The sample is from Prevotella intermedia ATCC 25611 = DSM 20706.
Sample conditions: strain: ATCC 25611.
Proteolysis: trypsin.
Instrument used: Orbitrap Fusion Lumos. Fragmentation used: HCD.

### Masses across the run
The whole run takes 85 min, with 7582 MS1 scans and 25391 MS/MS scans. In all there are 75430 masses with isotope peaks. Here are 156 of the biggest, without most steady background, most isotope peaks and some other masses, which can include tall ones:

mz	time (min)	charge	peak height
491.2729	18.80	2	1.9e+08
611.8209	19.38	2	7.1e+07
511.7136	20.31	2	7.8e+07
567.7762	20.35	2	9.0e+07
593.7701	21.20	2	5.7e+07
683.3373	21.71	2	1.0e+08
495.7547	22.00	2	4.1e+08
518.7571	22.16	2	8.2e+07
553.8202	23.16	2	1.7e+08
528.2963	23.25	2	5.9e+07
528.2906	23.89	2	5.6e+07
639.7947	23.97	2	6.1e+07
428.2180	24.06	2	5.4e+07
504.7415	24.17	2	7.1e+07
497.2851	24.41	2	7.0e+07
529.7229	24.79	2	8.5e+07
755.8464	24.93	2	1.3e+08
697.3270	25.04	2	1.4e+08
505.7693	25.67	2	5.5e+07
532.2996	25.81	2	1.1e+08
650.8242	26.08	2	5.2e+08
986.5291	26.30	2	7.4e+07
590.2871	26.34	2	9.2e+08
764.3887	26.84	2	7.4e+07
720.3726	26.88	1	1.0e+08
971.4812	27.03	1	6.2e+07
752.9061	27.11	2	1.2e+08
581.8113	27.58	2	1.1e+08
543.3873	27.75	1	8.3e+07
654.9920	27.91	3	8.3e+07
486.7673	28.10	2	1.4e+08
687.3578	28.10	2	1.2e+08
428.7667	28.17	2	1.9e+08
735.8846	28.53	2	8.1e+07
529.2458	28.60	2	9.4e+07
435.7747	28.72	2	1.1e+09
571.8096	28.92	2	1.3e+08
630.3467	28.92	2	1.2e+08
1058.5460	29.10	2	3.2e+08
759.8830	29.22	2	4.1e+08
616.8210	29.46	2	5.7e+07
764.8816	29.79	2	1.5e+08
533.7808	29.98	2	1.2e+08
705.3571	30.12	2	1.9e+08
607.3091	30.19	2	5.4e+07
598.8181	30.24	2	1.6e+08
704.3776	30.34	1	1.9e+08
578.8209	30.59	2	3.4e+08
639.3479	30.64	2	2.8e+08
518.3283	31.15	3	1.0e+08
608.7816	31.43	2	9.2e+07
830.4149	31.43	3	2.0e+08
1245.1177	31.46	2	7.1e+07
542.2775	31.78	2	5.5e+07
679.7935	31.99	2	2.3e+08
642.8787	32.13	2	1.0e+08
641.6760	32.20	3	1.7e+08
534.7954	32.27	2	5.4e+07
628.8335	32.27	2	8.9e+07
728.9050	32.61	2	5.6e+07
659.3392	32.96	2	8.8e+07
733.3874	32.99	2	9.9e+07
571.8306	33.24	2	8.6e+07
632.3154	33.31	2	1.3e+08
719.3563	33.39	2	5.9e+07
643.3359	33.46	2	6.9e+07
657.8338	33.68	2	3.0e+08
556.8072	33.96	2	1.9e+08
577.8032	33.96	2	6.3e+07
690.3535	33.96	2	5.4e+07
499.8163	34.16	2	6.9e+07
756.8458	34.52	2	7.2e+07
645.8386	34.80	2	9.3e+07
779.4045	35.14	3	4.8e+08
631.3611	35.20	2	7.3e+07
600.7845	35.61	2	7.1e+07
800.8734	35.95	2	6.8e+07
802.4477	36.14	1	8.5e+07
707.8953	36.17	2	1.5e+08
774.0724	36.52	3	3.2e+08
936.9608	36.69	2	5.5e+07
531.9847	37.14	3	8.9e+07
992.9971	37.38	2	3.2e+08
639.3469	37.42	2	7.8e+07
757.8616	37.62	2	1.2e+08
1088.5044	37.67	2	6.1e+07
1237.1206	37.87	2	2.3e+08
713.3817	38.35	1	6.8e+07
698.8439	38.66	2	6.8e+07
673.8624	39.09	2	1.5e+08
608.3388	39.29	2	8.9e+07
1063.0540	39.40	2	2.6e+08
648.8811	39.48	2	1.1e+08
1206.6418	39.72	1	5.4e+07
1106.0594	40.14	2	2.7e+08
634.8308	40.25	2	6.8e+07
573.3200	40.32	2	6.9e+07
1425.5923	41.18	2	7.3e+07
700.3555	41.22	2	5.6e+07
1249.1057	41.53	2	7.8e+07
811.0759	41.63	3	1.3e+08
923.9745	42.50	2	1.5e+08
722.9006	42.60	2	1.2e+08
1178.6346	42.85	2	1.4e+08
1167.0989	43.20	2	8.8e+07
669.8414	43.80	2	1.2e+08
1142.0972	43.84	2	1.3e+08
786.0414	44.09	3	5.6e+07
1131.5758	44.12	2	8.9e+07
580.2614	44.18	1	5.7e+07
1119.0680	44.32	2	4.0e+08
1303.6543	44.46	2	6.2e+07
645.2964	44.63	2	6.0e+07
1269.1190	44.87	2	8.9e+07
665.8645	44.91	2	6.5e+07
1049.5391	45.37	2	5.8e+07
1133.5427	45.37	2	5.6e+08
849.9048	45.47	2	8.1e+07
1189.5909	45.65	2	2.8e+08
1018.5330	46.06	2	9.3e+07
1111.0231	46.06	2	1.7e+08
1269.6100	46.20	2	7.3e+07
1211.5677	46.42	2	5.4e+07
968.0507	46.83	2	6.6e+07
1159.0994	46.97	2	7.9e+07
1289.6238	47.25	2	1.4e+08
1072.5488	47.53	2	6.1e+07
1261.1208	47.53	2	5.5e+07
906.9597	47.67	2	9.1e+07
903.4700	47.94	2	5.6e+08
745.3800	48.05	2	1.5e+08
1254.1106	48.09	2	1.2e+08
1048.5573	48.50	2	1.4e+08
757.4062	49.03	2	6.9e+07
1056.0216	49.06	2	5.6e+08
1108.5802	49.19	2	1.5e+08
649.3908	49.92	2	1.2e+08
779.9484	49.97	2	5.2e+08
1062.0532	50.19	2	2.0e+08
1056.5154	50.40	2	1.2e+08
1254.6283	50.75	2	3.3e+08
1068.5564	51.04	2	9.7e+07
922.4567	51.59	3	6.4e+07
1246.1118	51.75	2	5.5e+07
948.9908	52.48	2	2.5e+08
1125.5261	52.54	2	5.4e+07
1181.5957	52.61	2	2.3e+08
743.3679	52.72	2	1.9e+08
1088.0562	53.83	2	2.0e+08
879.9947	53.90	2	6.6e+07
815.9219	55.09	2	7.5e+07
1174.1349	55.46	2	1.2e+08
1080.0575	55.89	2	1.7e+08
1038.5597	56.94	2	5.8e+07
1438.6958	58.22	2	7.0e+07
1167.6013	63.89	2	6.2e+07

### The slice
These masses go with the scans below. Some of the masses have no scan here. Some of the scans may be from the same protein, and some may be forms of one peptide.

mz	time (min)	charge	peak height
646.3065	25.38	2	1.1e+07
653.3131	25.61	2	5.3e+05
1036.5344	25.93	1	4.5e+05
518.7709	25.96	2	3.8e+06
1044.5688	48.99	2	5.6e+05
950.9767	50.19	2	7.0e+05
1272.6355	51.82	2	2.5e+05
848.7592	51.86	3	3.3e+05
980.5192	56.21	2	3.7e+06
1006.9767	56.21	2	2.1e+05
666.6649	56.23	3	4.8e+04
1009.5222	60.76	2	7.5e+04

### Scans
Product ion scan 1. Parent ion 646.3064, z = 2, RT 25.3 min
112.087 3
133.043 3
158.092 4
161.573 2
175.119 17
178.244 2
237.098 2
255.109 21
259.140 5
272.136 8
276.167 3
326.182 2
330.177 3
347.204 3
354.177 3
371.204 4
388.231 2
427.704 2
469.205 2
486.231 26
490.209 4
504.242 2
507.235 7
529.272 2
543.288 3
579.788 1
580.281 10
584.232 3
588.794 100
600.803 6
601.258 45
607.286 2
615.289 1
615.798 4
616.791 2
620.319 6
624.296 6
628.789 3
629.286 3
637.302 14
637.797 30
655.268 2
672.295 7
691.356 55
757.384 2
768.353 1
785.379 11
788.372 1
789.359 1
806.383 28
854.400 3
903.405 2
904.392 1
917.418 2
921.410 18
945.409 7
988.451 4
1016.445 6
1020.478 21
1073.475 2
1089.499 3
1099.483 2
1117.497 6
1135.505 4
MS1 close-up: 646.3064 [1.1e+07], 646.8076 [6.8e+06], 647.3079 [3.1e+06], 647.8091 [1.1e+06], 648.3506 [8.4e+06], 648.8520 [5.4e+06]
Shortlist: {"DRVDDALC[Carbamidomethyl]ATR": "almost certain"}
Fragment annotation: 175.119 (y1) | 276.167 (y2) | 347.204 (y3) | 507.235 (y4) | 620.319 (y5) | 691.356 (y6) | 806.383 (y7) | 921.410 (y8) | 1020.478 (y9) | 588.794 (y10++) | 272.136 (b2) | 371.204 (b3) | 486.231 (b4) | 601.258 (b5) | 672.295 (b6) | 785.379 (b7) | 945.409 (b8) | 1016.445 (b9) | 1117.497 (b10) | 158.092 (y1-NH3) | 259.140 (y2-NH3) | 330.177 (y3-NH3) | 490.209 (y4-NH3) | 788.372 (y7-H2O) | 789.359 (y7-NH3) | 903.405 (y8-H2O) | 579.788 (y10-H2O++) | 580.281 (y10-NH3++) | 255.109 (b2-NH3) | 354.177 (b3-NH3) | 469.205 (b4-NH3) | 584.232 (b5-NH3) | 655.268 (b6-NH3) | 768.353 (b7-NH3) | 1099.483 (b10-H2O) | 757.384 (a7) | 917.418 (a8) | 988.451 (a9) | 1089.499 (a10) | 637.302 (parent-H2O++) | 637.797 (parent-NH3++) | 112.087 (immonium R-NH3) | 133.043 (immonium C(cam))

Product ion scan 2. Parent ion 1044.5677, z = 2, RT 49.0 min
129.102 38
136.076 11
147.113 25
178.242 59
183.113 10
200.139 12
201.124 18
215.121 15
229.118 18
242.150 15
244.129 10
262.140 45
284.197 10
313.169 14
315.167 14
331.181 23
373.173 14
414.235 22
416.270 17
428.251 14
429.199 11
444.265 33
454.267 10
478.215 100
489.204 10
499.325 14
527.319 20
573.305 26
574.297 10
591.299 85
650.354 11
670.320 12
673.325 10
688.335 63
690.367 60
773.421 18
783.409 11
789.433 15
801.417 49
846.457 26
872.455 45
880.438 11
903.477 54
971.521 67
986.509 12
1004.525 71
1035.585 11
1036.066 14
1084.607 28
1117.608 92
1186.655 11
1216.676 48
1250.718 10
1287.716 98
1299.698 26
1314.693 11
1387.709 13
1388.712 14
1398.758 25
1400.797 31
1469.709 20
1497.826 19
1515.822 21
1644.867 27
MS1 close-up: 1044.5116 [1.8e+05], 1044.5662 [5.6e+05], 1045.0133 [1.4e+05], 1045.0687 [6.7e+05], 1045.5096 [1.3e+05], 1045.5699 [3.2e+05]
Shortlist: {"KAMLEDIAVLTGGVVISEDK": "almost certain"}
Fragment annotation: 147.113 (y1) | 262.140 (y2) | 478.215 (y4) | 591.299 (y5) | 690.367 (y6) | 789.433 (y7) | 846.457 (y8) | 903.477 (y9) | 1004.525 (y10) | 1117.608 (y11) | 1216.676 (y12) | 1287.716 (y13) | 1400.797 (y14) | 1515.822 (y15) | 1644.867 (y16) | 200.139 (b2) | 331.181 (b3) | 444.265 (b4) | 573.305 (b5) | 688.335 (b6) | 801.417 (b7) | 872.455 (b8) | 971.521 (b9) | 1084.607 (b10) | 1299.698 (b13) | 650.354 (b13++) | 1398.758 (b14) | 1497.826 (b15) | 129.102 (y1-H2O) | 244.129 (y2-H2O) | 373.173 (y3-H2O) | 986.509 (y10-H2O) | 183.113 (b2-NH3) | 313.169 (b3-H2O) | 670.320 (b6-H2O) | 783.409 (b7-H2O) | 416.270 (a4) | 773.421 (a7) | 201.124 (internal IS) | 229.118 (internal DI) | 284.197 (internal IAV) | 315.167 (internal TGGV) | 429.199 (internal EDIA) | 489.204 (internal MLED)

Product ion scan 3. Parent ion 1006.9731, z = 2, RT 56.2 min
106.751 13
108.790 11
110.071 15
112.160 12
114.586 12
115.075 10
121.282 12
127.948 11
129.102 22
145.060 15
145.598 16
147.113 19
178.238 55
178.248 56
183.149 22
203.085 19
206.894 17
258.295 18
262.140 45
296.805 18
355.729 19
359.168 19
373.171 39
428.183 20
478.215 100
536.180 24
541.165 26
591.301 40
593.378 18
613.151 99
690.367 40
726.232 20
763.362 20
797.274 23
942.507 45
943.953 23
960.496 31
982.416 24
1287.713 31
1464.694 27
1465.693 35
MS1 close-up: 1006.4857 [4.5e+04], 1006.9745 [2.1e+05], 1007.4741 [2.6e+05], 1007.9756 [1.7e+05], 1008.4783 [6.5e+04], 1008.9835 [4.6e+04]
Against scan 2, the neutral mass is about 75.19 Da lighter. The peaks in common include scan 2's y1, y2, y4, y5, y6 and y13. Shifted by that mass: that scan's b6 to 613.151 (b5 here), b7 to 726.232 (b6 here), b8 to 797.274 (b7 here).
Shortlist: {"AMLEDIAVLTGGVVISEDK with an iron(III) ion in place of three protons (+52.911 Da); the site is not settled": "highly likely"}
Fragment annotation: 147.113 (y1) | 262.140 (y2) | 478.215 (y4) | 591.301 (y5) | 690.367 (y6) | 1287.713 (y13) | 203.085 (b2) | 613.151 (b5) | 726.232 (b6) | 797.274 (b7) | 129.102 (y1-H2O) | 373.171 (y3-H2O)

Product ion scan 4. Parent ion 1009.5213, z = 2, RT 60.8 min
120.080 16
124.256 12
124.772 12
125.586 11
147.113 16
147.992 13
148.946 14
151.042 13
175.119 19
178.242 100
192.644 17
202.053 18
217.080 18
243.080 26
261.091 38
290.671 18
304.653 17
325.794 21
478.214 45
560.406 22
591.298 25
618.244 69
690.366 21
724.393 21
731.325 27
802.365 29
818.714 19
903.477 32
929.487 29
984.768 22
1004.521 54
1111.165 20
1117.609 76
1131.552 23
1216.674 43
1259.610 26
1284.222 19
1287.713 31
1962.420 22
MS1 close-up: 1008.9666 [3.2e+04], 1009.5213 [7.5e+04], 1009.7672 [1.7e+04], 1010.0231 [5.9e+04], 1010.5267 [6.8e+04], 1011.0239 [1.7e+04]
Against scan 3, the neutral mass is about 5.10 Da heavier. Recurring here: scan 3's y1, y4, y5, y6 and y13. Shifted by that mass: scan 3's b5 to 618.244, b6 to 731.325, b7 to 802.365.
Shortlist: {"[Acetyl]-AM[Oxidation]LEDIAVLTGGVVISEDK": "highly likely"}
Fragment annotation: 147.113 (y1) | 478.214 (y4) | 591.298 (y5) | 690.366 (y6) | 903.477 (y9) | 1004.521 (y10) | 1117.609 (y11) | 1216.674 (y12) | 1287.713 (y13) | 261.091 (b2) | 618.244 (b5) | 731.325 (b6) | 802.365 (b7) | 243.080 (b2-H2O) | 217.080 (internal SE)

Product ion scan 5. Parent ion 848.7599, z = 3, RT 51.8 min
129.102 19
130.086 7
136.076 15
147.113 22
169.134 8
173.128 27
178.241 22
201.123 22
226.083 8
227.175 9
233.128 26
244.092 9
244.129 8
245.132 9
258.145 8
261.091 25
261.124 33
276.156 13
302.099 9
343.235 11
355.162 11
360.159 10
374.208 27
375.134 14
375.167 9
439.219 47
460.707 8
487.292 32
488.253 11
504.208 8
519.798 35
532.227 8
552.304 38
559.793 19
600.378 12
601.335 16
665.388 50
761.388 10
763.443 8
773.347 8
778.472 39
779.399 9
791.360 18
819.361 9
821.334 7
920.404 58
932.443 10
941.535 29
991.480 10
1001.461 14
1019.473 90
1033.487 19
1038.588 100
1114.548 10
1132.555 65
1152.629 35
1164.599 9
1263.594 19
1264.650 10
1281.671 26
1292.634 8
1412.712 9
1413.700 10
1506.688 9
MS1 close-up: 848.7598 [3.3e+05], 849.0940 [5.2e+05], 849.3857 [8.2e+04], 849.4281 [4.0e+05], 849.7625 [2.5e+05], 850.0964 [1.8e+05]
Shortlist: {"VTDTDKMEVLMENPYILIYEK": "almost certain"}
Fragment annotation: 147.113 (y1) | 276.156 (y2) | 439.219 (y3) | 552.304 (y4) | 665.388 (y5) | 778.472 (y6) | 941.535 (y7) | 1038.588 (y8) | 519.798 (y8++) | 1152.629 (y9) | 1281.671 (y10) | 1412.712 (y11) | 201.123 (b2) | 532.227 (b5) | 791.360 (b7) | 920.404 (b8) | 460.707 (b8++) | 1019.473 (b9) | 1132.555 (b10) | 1263.594 (b11) | 1506.688 (b13) | 129.102 (y1-H2O) | 130.086 (y1-NH3) | 258.145 (y2-H2O) | 1264.650 (y10-NH3) | 773.347 (b7-H2O) | 1001.461 (b9-H2O) | 1114.548 (b10-H2O) | 173.128 (a2) | 991.480 (a9) | 226.083 (internal EN-H2O) | 227.175 (internal IL) | 233.128 (internal PY-CO) | 244.092 (internal EN) | 244.129 (internal DK) | 245.132 (internal LM) | 261.091 (internal ME) | 261.124 (internal PY) | 360.159 (internal MEV) | 374.208 (internal PYI) | 375.134 (internal MEN) | 375.167 (internal DKM) | 487.292 (internal PYIL) | 488.253 (internal KMEV) | 504.208 (internal ENPY) | 600.378 (internal PYILI) | 763.443 (internal PYILIY) | 136.076 (immonium Y)

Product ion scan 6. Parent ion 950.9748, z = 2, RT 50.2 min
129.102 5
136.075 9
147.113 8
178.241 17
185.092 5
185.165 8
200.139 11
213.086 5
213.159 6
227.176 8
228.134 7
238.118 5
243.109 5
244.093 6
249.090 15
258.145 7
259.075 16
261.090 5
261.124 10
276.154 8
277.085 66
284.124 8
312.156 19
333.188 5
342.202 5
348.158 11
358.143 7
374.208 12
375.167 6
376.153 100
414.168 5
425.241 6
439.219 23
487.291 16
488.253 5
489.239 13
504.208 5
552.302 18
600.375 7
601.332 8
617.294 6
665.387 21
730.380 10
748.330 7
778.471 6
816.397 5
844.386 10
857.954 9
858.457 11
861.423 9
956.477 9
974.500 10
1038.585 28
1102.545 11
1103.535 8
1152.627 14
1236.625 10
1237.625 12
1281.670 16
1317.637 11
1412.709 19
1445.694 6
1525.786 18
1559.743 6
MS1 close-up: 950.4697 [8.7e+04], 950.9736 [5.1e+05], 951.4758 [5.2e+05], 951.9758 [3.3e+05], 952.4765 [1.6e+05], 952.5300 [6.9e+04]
Compared with scan 5, this peptide measures about 643.32 Da lighter. The peaks in common include scan 5's y3, y4, y5, y6, y8, y9, y10 and y11. Moved by the same mass: scan 5's b8 to 277.085 (b2 here), b9 to 376.153 (b3 here), b10 to 489.239 (b4 here).
Shortlist: {"M[Oxidation]EVLMENPYILIYEK": "almost certain"}
Fragment annotation: 147.113 (y1) | 276.154 (y2) | 439.219 (y3) | 552.302 (y4) | 665.387 (y5) | 778.471 (y6) | 1038.585 (y8) | 1152.627 (y9) | 1281.670 (y10) | 1412.709 (y11) | 1525.786 (y12) | 277.085 (b2) | 376.153 (b3) | 489.239 (b4) | 129.102 (y1-H2O) | 258.145 (y2-H2O) | 213.086 (b2-CH4SO) | 259.075 (b2-H2O) | 312.156 (b3-CH4SO) | 358.143 (b3-H2O) | 425.241 (b4-CH4SO) | 1445.694 (b12-NH3) | 249.090 (a2) | 348.158 (a3) | 185.165 (internal VL-CO) | 213.159 (internal VL) | 227.176 (internal IL) | 244.093 (internal EN) | 261.090 (internal ME) | 261.124 (internal PY) | 342.202 (internal EVL) | 374.208 (internal PYI) | 375.167 (internal NPY) | 487.291 (internal PYIL) | 488.253 (internal NPYI) | 504.208 (internal ENPY) | 600.375 (internal PYILI) | 136.075 (immonium Y)

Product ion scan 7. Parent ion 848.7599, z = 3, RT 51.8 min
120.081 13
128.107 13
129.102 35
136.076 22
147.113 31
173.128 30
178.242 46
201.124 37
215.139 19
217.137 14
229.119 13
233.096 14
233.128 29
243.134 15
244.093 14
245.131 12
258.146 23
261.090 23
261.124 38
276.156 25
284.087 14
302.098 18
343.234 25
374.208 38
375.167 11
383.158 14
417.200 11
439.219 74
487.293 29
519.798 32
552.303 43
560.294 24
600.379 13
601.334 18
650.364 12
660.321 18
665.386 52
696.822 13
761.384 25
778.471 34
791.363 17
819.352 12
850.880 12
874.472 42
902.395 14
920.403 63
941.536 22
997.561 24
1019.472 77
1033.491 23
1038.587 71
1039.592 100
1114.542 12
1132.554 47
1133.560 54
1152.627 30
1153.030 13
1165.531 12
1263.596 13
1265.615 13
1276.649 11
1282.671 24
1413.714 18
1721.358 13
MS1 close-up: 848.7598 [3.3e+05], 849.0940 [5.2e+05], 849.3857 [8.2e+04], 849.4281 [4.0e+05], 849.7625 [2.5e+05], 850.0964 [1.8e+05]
The same precursor as scan 5 and at about the same time. Shared peaks include scan 5's y3, y4, y5, y6, y7, y8, y8++ and y9.
Shortlist: {"VTDTDKMEVLMENPYILIYEK": "almost certain"}
Fragment annotation: 147.113 (y1) | 276.156 (y2) | 439.219 (y3) | 552.303 (y4) | 665.386 (y5) | 778.471 (y6) | 941.536 (y7) | 1038.587 (y8) | 519.798 (y8++) | 1152.627 (y9) | 201.124 (b2) | 417.200 (b4) | 660.321 (b6) | 791.363 (b7) | 920.403 (b8) | 1019.472 (b9) | 1132.554 (b10) | 1263.596 (b11) | 696.822 (b12++) | 129.102 (y1-H2O) | 258.146 (y2-H2O) | 902.395 (b8-H2O) | 1114.542 (b10-H2O) | 173.128 (a2) | 217.137 (internal LM-CO) | 229.119 (internal EV) | 233.096 (internal ME-CO) | 233.128 (internal PY-CO) | 244.093 (internal EN) | 245.131 (internal LM) | 261.090 (internal ME) | 261.124 (internal PY) | 374.208 (internal PYI) | 375.167 (internal DKM) | 487.293 (internal PYIL) | 600.379 (internal PYILI) | 136.076 (immonium Y) | 1133.560 (b10 isotope)

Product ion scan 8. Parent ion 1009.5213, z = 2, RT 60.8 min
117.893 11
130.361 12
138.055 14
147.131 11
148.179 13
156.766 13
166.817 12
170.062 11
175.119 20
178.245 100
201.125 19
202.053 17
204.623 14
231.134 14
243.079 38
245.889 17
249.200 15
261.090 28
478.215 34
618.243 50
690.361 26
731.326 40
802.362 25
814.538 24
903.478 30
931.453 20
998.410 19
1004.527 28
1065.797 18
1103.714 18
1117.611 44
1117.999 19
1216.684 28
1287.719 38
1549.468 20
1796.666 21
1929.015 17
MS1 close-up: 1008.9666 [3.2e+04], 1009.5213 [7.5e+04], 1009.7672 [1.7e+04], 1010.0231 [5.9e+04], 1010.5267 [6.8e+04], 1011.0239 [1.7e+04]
Same precursor as scan 4 and at about the same time. Recurring here: scan 4's b7, y4, y6, y9, y10, y11, y12 and y13.
Shortlist: {"[Acetyl]-AM[Oxidation]LEDIAVLTGGVVISEDK": "highly likely"}
Fragment annotation: 478.215 (y4) | 690.361 (y6) | 903.478 (y9) | 1004.527 (y10) | 1117.611 (y11) | 1216.684 (y12) | 1287.719 (y13) | 261.090 (b2) | 618.243 (b5) | 731.326 (b6) | 802.362 (b7) | 243.079 (b2-H2O) | 201.125 (internal IS)

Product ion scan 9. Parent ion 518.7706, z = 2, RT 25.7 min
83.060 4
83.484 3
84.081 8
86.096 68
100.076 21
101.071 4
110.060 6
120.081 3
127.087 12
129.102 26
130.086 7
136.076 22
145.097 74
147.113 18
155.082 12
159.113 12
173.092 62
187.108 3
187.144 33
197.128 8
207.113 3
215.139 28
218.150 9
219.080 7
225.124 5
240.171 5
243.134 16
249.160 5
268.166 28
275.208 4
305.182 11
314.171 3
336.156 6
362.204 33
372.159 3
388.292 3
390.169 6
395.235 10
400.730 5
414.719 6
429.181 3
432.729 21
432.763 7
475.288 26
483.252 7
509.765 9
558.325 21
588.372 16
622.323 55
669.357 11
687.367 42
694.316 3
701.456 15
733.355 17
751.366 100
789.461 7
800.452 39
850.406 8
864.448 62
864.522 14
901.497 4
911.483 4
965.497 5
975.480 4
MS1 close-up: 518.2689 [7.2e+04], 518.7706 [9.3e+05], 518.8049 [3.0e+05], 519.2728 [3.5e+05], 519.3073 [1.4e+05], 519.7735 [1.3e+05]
Shortlist: {"ATLEM[Oxidation]LGSAK": "almost certain"}
Fragment annotation: 147.113 (y1) | 218.150 (y2) | 305.182 (y3) | 362.204 (y4) | 475.288 (y5) | 622.323 (y6) | 751.366 (y7) | 864.448 (y8) | 432.729 (y8++) | 965.497 (y9) | 483.252 (y9++) | 173.092 (b2) | 129.102 (y1-H2O) | 130.086 (y1-NH3) | 558.325 (y6-CH4SO) | 687.367 (y7-CH4SO) | 733.355 (y7-H2O) | 800.452 (y8-CH4SO) | 400.730 (y8-CH4SO++) | 901.497 (y9-CH4SO) | 155.082 (b2-H2O) | 268.166 (b3-H2O) | 145.097 (a2) | 509.765 (parent-H2O++) | 187.144 (internal TL-CO) | 197.128 (internal TL-H2O) | 215.139 (internal TL) | 225.124 (internal LE-H2O) | 243.134 (internal LE) | 372.159 (internal LEM[Oxidation]-H2O) | 390.169 (internal LEM[Oxidation]) | 84.081 (immonium K-NH3) | 86.096 (immonium L/I)
Further peaks fit a co-eluting peptide: TAYLAELKK (2+), giving 275.208 (y2) | 336.156 (b3) | 388.292 (y3) | 588.372 (y5) | 701.456 (y6) | 864.522 (y7)

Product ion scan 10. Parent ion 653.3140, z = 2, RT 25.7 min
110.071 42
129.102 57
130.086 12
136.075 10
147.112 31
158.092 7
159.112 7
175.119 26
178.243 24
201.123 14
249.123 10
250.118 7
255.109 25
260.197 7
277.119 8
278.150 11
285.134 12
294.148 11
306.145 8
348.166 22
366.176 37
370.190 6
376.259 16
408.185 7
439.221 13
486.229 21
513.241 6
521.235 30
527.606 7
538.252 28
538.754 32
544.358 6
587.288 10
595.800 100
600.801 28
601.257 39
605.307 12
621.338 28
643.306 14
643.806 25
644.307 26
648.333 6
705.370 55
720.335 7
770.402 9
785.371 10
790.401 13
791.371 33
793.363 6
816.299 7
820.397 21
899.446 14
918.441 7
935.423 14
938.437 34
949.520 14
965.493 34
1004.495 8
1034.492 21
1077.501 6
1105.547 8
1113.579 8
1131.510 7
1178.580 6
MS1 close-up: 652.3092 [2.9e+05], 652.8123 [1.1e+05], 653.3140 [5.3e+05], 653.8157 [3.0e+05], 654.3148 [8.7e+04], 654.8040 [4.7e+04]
Compared with scan 1, this peptide measures about 14.02 Da heavier. The peaks in common include that scan's b4, b5, b7 and y1. Shifted by that mass: that scan's b10 to 1131.510, y6 to 705.370, y7 to 820.397, y8 to 935.423, y9 to 1034.492.
Shortlist: {"DRVDDALC[Propionamide]ATR": "more likely than not"}
Fragment annotation: 175.119 (y1) | 705.370 (y6) | 820.397 (y7) | 935.423 (y8) | 1034.492 (y9) | 595.800 (y10++) | 486.229 (b4) | 601.257 (b5) | 785.371 (b7) | 1131.510 (b10) | 158.092 (y1-NH3) | 587.288 (y10-NH3++) | 255.109 (b2-NH3) | 644.307 (parent-H2O++)

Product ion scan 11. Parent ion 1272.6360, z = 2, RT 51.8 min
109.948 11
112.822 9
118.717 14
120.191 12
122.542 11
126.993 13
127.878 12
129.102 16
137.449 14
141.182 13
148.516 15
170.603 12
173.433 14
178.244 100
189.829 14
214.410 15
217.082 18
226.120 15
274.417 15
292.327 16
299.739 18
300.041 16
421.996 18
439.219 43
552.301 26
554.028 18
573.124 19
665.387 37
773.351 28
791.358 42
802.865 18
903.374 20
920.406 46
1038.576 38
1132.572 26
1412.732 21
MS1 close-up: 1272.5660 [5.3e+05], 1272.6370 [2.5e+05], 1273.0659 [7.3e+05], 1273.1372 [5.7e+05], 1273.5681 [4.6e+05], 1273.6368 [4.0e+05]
Same neutral mass as scan 5, at another charge and at about the same time. Recurring here: scan 5's b7, b8, b10, y3, y4, y5, y8 and y11.
Shortlist: {"VTDTDKMEVLMENPYILIYEK": "highly likely"}
Fragment annotation: 439.219 (y3) | 552.301 (y4) | 665.387 (y5) | 1038.576 (y8) | 1412.732 (y11) | 791.358 (b7) | 920.406 (b8) | 1132.572 (b10) | 129.102 (y1-H2O) | 773.351 (b7-H2O) | 903.374 (b8-NH3) | 217.082 (internal TD)

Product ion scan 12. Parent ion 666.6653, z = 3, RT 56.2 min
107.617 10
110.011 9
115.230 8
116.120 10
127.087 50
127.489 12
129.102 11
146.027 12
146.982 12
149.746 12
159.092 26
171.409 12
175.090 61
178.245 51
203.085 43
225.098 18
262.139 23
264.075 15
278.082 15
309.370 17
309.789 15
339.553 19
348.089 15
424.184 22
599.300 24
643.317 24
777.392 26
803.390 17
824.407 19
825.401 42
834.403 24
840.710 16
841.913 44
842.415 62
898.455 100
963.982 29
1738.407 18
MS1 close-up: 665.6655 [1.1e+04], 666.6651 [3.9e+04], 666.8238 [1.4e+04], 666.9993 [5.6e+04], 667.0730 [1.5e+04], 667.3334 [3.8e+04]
Shortlist: unidentified

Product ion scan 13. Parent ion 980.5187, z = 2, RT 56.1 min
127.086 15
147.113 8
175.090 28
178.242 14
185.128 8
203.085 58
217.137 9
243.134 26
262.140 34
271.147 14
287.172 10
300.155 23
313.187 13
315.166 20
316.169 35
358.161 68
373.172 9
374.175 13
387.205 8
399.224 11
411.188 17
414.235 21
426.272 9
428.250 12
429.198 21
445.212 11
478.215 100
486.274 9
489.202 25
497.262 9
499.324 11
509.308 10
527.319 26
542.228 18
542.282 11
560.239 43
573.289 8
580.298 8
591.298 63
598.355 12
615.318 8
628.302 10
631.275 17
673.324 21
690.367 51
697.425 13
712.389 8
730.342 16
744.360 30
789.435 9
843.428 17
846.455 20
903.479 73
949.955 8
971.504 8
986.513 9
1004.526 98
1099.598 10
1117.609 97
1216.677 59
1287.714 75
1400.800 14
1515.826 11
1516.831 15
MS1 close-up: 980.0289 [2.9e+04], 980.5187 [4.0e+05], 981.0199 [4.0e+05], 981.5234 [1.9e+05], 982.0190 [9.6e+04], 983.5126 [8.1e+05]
Relative to scan 3, this peptide measures about 52.91 Da lighter. The peaks in common include scan 3's b2, y1, y2, y4, y5, y6 and y13. Shifted by that mass: that scan's b5 to 560.239, b6 to 673.324, b7 to 744.360.
Shortlist: {"AMLEDIAVLTGGVVISEDK": "almost certain"}
Fragment annotation: 147.113 (y1) | 262.140 (y2) | 478.215 (y4) | 591.298 (y5) | 690.367 (y6) | 789.435 (y7) | 846.455 (y8) | 903.479 (y9) | 1004.526 (y10) | 1117.609 (y11) | 1216.677 (y12) | 1287.714 (y13) | 1400.800 (y14) | 1515.826 (y15) | 203.085 (b2) | 316.169 (b3) | 445.212 (b4) | 560.239 (b5) | 673.324 (b6) | 744.360 (b7) | 843.428 (b8) | 373.172 (y3-H2O) | 573.289 (y5-H2O) | 986.513 (y10-H2O) | 1099.598 (y11-H2O) | 542.228 (b5-H2O) | 175.090 (a2) | 185.128 (internal IA) | 243.134 (internal LE) | 300.155 (internal DIA) | 313.187 (internal GGVV) | 315.166 (internal TGGV) | 358.161 (internal LED) | 374.175 (internal MLE) | 399.224 (internal DIAV) | 429.198 (internal EDIA) | 489.202 (internal MLED) | 1516.831 (y15 isotope)

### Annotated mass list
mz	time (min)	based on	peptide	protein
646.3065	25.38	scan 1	DRVDDALC[Carbamidomethyl]ATR	groL
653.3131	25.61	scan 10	DRVDDALC[Propionamide]ATR (uncertain)	groL, if the peptide is right
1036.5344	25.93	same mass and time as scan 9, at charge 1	ATLEM[Oxidation]LGSAK	groL
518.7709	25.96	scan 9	ATLEM[Oxidation]LGSAK	groL
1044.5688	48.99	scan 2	KAMLEDIAVLTGGVVISEDK	groL
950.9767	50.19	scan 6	M[Oxidation]EVLMENPYILIYEK	groL
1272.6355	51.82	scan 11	VTDTDKMEVLMENPYILIYEK	groL
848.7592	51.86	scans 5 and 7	VTDTDKMEVLMENPYILIYEK	groL
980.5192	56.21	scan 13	AMLEDIAVLTGGVVISEDK	groL
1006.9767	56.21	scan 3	AMLEDIAVLTGGVVISEDK with an iron(III) ion in place of three protons (+52.911 Da) (unlocalised)	groL
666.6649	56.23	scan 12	unknown	-
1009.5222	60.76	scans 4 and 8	[Acetyl]-AM[Oxidation]LEDIAVLTGGVVISEDK	groL

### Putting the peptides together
- Scans 1, 2, 3, 4, 5, 6, 7, 8, 9, 11 and 13: 6 peptides of Chaperonin GroEL (groL, A0A246EU22). These scans cover residues 205-225, 286-305, 312-321 and 394-404 of its 541 residues. Scan 10 may belong here too.